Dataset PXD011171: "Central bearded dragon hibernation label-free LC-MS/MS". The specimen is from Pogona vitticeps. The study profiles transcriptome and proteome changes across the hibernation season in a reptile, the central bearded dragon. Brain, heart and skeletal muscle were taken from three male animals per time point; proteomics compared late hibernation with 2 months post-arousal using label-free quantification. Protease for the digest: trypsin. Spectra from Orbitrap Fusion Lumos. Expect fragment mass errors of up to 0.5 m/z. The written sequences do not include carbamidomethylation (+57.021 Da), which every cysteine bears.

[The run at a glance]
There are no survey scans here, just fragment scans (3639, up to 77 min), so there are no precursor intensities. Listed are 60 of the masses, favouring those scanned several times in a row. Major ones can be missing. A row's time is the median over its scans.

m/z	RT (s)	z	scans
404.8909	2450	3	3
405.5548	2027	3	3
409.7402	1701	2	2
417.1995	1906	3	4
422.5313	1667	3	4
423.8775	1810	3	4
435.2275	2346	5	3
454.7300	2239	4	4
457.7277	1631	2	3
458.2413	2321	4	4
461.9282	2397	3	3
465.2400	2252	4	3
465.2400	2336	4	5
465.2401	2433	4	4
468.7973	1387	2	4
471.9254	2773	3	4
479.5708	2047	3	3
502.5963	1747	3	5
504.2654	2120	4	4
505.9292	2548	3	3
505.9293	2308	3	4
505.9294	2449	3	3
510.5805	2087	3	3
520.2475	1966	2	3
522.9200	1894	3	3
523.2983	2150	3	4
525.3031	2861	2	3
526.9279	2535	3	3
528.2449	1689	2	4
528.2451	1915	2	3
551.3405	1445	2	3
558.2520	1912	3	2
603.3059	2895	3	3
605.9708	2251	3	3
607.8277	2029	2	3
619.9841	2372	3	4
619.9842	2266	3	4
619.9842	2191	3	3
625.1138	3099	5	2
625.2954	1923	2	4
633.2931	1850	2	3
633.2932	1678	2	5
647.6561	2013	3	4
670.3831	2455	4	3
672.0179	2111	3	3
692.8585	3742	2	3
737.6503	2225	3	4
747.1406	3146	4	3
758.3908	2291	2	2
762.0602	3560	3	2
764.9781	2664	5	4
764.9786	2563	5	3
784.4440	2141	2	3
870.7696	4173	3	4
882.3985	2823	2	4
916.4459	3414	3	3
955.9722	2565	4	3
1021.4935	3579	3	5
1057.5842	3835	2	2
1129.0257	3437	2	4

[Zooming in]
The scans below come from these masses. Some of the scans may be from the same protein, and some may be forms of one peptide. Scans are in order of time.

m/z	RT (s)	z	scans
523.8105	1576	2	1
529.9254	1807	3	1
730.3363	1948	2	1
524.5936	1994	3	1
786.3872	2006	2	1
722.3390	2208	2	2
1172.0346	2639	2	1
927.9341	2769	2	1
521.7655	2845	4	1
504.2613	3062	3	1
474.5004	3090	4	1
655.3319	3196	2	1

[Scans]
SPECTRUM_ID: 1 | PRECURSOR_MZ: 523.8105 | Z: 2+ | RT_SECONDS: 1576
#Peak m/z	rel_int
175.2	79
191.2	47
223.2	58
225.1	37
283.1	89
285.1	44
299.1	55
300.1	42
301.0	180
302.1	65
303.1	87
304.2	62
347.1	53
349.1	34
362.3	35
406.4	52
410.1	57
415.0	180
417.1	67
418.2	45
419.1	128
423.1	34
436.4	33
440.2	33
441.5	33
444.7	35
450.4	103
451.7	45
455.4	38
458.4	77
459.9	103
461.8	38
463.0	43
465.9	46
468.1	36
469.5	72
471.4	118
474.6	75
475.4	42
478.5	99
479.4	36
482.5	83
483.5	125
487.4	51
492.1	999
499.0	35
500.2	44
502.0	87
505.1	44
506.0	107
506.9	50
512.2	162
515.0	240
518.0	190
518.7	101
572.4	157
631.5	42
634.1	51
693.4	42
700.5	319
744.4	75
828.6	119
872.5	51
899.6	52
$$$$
Identified fragments: 175.2 y1, 572.4 y5, 700.5 y6, 828.6 y7, 415.0 y7^2, 899.6 y8, 450.4 y8^2, 347.1 b3, 872.5 b8, 515.0 precursor-H2O^2
What it could be:
- M(+15.99)AKKNAIVR - 99%
From: Calcium-transporting ATPase (ATP2A1, A0ABM5GSL3)

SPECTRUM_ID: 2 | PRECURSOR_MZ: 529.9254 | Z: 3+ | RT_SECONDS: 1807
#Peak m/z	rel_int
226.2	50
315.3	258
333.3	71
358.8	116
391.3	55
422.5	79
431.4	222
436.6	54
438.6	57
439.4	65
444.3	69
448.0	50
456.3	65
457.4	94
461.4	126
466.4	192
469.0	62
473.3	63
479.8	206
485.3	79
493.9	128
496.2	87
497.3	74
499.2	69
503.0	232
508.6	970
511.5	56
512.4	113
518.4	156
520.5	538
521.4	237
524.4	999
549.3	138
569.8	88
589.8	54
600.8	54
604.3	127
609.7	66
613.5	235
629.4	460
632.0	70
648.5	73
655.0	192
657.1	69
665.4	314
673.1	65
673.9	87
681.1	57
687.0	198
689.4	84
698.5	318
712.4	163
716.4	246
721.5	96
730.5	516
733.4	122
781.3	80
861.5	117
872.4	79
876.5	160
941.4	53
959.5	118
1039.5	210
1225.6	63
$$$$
Identified fragments: 333.3 y3, 461.4 y4, 629.4 y6, 315.3 y6^2, 716.4 y7, 358.8 y7^2, 876.5 y8, 1039.5 y9, 520.5 y9^2, 569.8 y10^2, 1225.6 y11, 613.5 y11^2, 687.0 y12^2, 730.5 y13^2, 549.3 b5, 712.4 b6, 872.4 b7, 959.5 b8, 444.3 y4-NH3, 604.3 y11-H2O^2, 721.5 y13-H2O^2, 941.4 b8-H2O, 655.0 b12-H2O^2, 698.5 b13-H2O^2
What it could be:
- KSM(+15.99)SVYCSPAKASR - 99%
From: Calcium-transporting ATPase (ATP2A1, A0ABM5GSL3)

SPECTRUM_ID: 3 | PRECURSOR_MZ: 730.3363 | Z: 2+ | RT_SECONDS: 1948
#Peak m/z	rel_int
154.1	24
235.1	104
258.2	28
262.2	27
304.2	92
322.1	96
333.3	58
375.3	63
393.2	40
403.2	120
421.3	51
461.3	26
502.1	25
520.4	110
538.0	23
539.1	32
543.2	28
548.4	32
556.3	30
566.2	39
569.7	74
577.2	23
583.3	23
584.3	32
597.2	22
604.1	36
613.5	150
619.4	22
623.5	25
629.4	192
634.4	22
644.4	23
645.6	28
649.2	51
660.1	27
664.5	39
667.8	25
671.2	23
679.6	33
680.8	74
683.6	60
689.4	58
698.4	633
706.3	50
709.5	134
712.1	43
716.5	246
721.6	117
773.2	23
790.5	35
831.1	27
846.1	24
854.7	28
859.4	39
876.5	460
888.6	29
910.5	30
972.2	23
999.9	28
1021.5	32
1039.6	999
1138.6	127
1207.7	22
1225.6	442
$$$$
Against scan 2, this peptide measures about 128.10 Da lighter. Recurring here: that scan's y4, y6, y7, y8, y9, y9^2, y11 and y11^2. Moved by the same mass: that scan's b5 to 421.3 (b4 here), b6 to 584.3 (b5 here).
Identified fragments: 262.2 y2, 333.3 y3, 461.3 y4, 629.4 y6, 716.5 y7, 876.5 y8, 1039.6 y9, 520.4 y9^2, 1138.6 y10, 1225.6 y11, 613.5 y11^2, 235.1 b2, 322.1 b3, 421.3 b4, 584.3 b5, 859.4 y8-NH3, 1021.5 y9-H2O, 1207.7 y11-H2O, 304.2 b3-H2O, 403.2 b4-H2O, 566.2 b5-H2O, 910.5 b8-H2O, 393.2 a4, 556.3 a5, 721.6 precursor-H2O^2
What it could be:
- SM(+15.99)SVYCSPAKASR - 99%
From: Calcium-transporting ATPase (ATP2A1, A0ABM5GSL3)

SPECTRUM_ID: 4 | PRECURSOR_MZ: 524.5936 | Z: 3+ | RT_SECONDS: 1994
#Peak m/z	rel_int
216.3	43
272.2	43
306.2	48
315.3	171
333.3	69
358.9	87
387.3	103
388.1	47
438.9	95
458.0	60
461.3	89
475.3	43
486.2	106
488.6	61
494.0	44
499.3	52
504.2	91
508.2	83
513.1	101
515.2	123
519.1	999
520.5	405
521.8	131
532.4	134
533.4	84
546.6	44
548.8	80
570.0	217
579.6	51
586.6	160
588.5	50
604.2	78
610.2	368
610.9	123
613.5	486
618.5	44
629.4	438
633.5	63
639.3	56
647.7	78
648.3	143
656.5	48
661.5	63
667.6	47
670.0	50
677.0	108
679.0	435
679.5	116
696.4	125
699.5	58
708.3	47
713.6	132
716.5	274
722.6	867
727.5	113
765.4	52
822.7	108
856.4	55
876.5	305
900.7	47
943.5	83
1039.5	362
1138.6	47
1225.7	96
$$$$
Relative to scan 2, this peptide measures about 16.00 Da lighter. Shared peaks include scan 2's y7, y7^2, y8, y9, y9^2, y10^2, y11 and y11^2. Shifted by that mass, divided by the ion's charge: that scan's b6 to 696.4, b7 to 856.4, b8 to 943.5, y12^2 to 679.0, y13^2 to 722.6.
Identified fragments: 333.3 y3, 461.3 y4, 532.4 y5, 629.4 y6, 716.5 y7, 358.9 y7^2, 876.5 y8, 438.9 y8^2, 1039.5 y9, 520.5 y9^2, 1138.6 y10, 570.0 y10^2, 1225.7 y11, 613.5 y11^2, 679.0 y12^2, 722.6 y13^2, 216.3 b2, 696.4 b6, 856.4 b7, 943.5 b8, 670.0 y12-H2O^2, 713.6 y13-H2O^2, 515.2 b5-H2O or y5-NH3
What it could be:
- KSMSVYCSPAKASR - 99%
From: Calcium-transporting ATPase (ATP2A1, A0ABM5GSL3)

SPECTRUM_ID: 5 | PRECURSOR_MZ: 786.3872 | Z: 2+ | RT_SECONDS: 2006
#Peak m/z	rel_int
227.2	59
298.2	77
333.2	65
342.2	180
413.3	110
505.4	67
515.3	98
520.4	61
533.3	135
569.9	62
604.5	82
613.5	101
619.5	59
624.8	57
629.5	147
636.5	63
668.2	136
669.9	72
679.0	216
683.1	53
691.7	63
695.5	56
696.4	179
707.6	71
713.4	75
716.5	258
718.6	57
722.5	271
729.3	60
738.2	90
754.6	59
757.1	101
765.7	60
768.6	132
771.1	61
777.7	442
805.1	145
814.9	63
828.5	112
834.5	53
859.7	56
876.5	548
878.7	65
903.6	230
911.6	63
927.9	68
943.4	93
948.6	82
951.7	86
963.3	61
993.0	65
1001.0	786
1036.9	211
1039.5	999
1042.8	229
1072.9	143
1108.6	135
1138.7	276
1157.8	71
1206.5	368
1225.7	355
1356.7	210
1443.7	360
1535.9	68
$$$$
The same neutral mass as scan 4, in a different charge state and at about the same time. Shared peaks include that scan's y9, y9^2, y10, y10^2, y11, y11^2, y12^2 and y13^2.
Identified fragments: 333.2 y3, 629.5 y6, 716.5 y7, 876.5 y8, 1039.5 y9, 520.4 y9^2, 1138.7 y10, 569.9 y10^2, 1225.7 y11, 613.5 y11^2, 1356.7 y12, 679.0 y12^2, 1443.7 y13, 722.5 y13^2, 533.3 b5, 696.4 b6, 943.4 b8, 604.5 y11-H2O^2, 669.9 y12-H2O^2, 713.4 y13-H2O^2, 505.4 a5, 828.5 a7, 515.3 b5-H2O or y5-NH3, 777.7 precursor-H2O^2
What it could be:
- KSMSVYCSPAKASR - 99%
From: Calcium-transporting ATPase (ATP2A1, A0ABM5GSL3)

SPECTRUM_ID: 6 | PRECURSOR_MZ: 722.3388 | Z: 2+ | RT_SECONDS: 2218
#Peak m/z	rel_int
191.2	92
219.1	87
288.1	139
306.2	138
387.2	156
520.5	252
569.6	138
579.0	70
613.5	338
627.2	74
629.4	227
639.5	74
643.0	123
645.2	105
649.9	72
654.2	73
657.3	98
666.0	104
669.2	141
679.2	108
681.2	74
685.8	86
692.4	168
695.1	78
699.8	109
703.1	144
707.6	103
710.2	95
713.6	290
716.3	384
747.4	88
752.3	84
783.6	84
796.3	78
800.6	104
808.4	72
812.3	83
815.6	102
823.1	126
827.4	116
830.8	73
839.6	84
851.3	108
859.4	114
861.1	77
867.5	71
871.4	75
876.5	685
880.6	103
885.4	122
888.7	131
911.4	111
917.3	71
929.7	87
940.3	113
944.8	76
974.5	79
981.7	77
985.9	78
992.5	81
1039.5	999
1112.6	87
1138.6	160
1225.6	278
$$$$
Relative to scan 3, the neutral mass is about 16.00 Da lighter. The peaks in common include scan 3's y6, y7, y8, y9, y9^2, y10, y11 and y11^2. Moved by the same mass: that scan's b2 to 219.1, b3 to 306.2.
Identified fragments: 629.4 y6, 716.3 y7, 876.5 y8, 1039.5 y9, 520.5 y9^2, 1138.6 y10, 1225.6 y11, 613.5 y11^2, 219.1 b2, 306.2 b3, 288.1 b3-H2O, 387.2 b4-H2O, 191.2 a2, 713.6 precursor-H2O^2
What it could be:
- SMSVYCSPAKASR - 99%
From: Calcium-transporting ATPase (ATP2A1, A0ABM5GSL3)

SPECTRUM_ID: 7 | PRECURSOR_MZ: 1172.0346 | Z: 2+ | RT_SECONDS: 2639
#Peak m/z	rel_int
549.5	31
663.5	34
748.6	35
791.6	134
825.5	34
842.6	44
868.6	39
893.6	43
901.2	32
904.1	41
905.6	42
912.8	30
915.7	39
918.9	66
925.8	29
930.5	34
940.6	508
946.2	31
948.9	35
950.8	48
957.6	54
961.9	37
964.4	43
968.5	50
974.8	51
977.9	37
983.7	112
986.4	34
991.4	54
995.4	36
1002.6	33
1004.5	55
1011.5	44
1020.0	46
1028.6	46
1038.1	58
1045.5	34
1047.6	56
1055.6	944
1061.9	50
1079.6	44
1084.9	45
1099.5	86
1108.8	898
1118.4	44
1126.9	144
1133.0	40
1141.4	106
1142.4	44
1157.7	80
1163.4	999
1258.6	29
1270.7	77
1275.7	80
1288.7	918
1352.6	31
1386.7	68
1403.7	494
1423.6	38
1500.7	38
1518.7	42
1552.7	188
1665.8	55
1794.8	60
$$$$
Identified fragments: 663.5 y5, 791.6 y6, 991.4 y8, 1288.7 y11, 1403.7 y12, 1518.7 y13, 1665.8 y14, 1794.8 y15, 1004.5 y17^2, 549.5 b5, 825.5 b7, 940.6 b8, 1055.6 b9, 1352.6 b12, 1423.6 b13, 1552.7 b14, 983.7 b17^2, 1157.7 y10-H2O, 1270.7 y11-H2O, 1386.7 y12-NH3, 1500.7 y13-H2O, 1163.4 precursor-H2O^2
What it could be:
- AYTGREFDDLPSAEQREACK - 99%
From: Calcium-transporting ATPase (ATP2A1, A0ABM5GSL3)

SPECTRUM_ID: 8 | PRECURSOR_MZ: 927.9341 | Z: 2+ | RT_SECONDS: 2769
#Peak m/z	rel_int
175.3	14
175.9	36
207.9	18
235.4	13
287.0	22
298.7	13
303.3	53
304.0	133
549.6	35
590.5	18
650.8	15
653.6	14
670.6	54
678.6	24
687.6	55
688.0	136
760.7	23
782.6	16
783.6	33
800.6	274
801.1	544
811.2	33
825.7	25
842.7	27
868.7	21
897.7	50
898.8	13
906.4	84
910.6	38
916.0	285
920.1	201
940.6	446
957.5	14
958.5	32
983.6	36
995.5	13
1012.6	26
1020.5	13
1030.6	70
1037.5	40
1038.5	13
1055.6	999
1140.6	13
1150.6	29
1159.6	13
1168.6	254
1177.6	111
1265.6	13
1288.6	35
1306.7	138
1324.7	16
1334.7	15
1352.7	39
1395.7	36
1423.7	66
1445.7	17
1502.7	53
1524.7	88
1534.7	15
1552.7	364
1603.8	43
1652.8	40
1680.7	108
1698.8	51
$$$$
Compared with scan 7, this peptide measures about 488.20 Da lighter. Shared peaks include scan 7's b8, b9, b12, b13 and b14. Shifted by that mass: scan 7's y5 to 175.3 (y1 here), y6 to 303.3 (y2 here), y11 to 800.6 (y7 here), y13 to 1030.6 (y9 here), y14 to 1177.6 (y10 here).
Identified fragments: 175.3 y1, 303.3 y2, 590.5 y5, 687.6 y6, 800.6 y7, 1030.6 y9, 1177.6 y10, 1306.7 y11, 760.7 y13^2, 811.2 y14^2, 678.6 b6, 940.6 b8, 1055.6 b9, 1168.6 b10, 1265.6 b11, 1352.7 b12, 1423.7 b13, 1552.7 b14, 1680.7 b15, 783.6 y7-NH3, 1012.6 y9-H2O, 1159.6 y10-H2O, 1288.6 y11-H2O, 1502.7 y13-NH3, 1603.8 y14-NH3, 1037.5 b9-H2O, 1150.6 b10-H2O, 1334.7 b12-H2O, 1534.7 b14-H2O, 1395.7 a13, 1524.7 a14, 1652.8 a15
What it could be:
- AYTGREFDDLPSAEQR - 99%
From: Calcium-transporting ATPase (ATP2A1, A0ABM5GSL3)

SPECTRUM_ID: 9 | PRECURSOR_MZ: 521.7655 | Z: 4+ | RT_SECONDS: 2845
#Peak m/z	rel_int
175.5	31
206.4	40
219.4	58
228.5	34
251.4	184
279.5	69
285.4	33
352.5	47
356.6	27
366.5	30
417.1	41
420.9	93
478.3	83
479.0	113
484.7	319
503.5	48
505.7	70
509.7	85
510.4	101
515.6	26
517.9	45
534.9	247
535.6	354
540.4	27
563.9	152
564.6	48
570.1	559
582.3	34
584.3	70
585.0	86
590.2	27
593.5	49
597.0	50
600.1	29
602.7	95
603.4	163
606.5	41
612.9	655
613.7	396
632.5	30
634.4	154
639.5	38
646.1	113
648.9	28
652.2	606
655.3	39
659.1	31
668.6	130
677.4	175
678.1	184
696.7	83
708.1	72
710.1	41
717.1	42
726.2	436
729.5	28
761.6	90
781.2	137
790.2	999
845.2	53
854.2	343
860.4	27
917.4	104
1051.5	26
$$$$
Identified fragments: 420.9 y6^2, 534.9 y8^2, 584.3 y9^2, 612.9 y10^2, 677.4 y11^2, 726.2 y12^2, 484.7 y12^3, 761.6 y13^2, 790.2 y14^2, 854.2 y15^2, 570.1 y15^3, 602.7 y16^3, 652.2 y17^3, 634.4 b6, 860.4 b8, 917.4 b9, 1051.5 y8-NH3, 668.6 y11-H2O^2, 478.3 y7^2 or a4
What it could be:
- MFVKGAPEGVIDRCSYVR - 99%
From: Calcium-transporting ATPase (ATP2A1, A0ABM5GSL3)

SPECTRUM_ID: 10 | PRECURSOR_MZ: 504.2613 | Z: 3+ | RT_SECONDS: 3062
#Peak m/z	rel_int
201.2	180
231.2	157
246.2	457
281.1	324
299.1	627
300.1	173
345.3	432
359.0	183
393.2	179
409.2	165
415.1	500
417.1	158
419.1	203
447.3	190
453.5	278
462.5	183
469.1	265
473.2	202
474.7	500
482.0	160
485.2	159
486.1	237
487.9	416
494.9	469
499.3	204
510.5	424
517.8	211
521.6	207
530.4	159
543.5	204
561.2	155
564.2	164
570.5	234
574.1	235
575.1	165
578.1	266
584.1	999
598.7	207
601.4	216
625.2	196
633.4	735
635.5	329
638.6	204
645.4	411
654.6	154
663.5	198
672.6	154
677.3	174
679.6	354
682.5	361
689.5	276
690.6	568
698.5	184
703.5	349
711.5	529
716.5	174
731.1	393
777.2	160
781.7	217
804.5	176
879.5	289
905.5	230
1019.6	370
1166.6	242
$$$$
Identified fragments: 689.5 y6, 804.5 y7, 905.5 y8, 453.5 y8^2, 1019.6 y9, 510.5 y9^2, 1166.6 y10, 584.1 y10^2, 633.4 y11^2, 690.6 y12^2, 246.2 b2, 530.4 b9-H2O^2, 574.1 b10-H2O^2, 345.3 b3 or y6^2
What it could be:
- MNVFNTDVRSLSK - 99%
From: Calcium-transporting ATPase (ATP2A1, A0ABM5GSL3)

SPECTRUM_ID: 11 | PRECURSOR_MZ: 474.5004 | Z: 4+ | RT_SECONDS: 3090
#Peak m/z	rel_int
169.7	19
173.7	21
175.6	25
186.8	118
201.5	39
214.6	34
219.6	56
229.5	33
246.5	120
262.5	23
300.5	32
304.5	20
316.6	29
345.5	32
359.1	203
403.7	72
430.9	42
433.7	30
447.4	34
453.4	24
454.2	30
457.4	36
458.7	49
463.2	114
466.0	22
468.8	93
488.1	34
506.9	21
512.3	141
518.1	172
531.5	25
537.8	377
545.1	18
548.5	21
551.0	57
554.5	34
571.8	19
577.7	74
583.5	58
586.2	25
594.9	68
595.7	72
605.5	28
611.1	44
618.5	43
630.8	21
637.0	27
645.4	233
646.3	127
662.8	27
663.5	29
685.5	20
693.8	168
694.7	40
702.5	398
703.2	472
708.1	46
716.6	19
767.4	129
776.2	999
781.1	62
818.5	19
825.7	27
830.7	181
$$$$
Against scan 10, this peptide measures about 384.21 Da heavier. Shifted by that mass, divided by the ion's charge: that scan's y8^2 to 645.4 (y11^2 here), y9^2 to 702.5 (y12^2 here), y10^2 to 776.2 (y13^2 here), y11^2 to 825.7 (y14^2 here).
Identified fragments: 618.5 y5, 818.5 y7, 537.8 y9^2, 594.9 y10^2, 645.4 y11^2, 702.5 y12^2, 468.8 y12^3, 776.2 y13^2, 825.7 y14^2, 693.8 y12-H2O^2 or y12-NH3^2, 767.4 y13-NH3^2 or y13-H2O^2
What it could be:
- MNVFNTDVRSLSKVER - 99%
From: Calcium-transporting ATPase (ATP2A1, A0ABM5GSL3)

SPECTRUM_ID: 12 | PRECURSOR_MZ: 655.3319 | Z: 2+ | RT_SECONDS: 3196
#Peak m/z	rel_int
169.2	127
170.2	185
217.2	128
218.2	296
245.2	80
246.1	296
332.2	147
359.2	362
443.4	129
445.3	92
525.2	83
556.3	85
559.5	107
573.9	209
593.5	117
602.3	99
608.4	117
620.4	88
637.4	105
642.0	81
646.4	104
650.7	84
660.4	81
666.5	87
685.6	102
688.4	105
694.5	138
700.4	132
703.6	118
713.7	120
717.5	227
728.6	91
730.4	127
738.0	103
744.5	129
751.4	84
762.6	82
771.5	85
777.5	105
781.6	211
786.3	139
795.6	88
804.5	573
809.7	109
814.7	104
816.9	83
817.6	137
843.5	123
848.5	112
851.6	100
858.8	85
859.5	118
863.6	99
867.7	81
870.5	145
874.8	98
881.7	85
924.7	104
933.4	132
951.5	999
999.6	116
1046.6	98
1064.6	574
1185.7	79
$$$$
Identified fragments: 332.2 y4, 445.3 y5, 559.5 y6, 660.4 y7, 717.5 y8, 804.5 y9, 951.5 y10, 1064.6 y11, 246.1 b2, 359.2 b3, 751.4 b7, 700.4 y8-NH3, 1046.6 y11-H2O, 848.5 b8-NH3, 218.2 a2, 646.4 precursor-H2O^2
What it could be:
- NMLFSGTNIGAGK - 99%
From: Calcium-transporting ATPase (ATP2A1, A0ABM5GSL3)

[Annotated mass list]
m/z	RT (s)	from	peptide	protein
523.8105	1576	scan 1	M(+15.99)AKKNAIVR	ATP2A1
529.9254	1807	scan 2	KSM(+15.99)SVYCSPAKASR	ATP2A1
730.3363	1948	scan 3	SM(+15.99)SVYCSPAKASR	ATP2A1
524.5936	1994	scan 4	KSMSVYCSPAKASR	ATP2A1
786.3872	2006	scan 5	KSMSVYCSPAKASR	ATP2A1
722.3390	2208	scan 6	SMSVYCSPAKASR	ATP2A1
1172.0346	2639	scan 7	AYTGREFDDLPSAEQREACK	ATP2A1
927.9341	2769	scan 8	AYTGREFDDLPSAEQR	ATP2A1
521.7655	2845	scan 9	MFVKGAPEGVIDRCSYVR	ATP2A1
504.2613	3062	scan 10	MNVFNTDVRSLSK	ATP2A1
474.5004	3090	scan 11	MNVFNTDVRSLSKVER	ATP2A1
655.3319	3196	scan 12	NMLFSGTNIGAGK	ATP2A1

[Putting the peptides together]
- Scans 1, 2, 3, 4, 5, 6, 7, 8, 9, 10, 11 and 12: 9 peptides of Calcium-transporting ATPase (ATP2A1, A0ABM5GSL3). These scans cover residues 206-218, 326-334, 452-467, 492-505, 512-529 and 652-671 of its 1002 residues.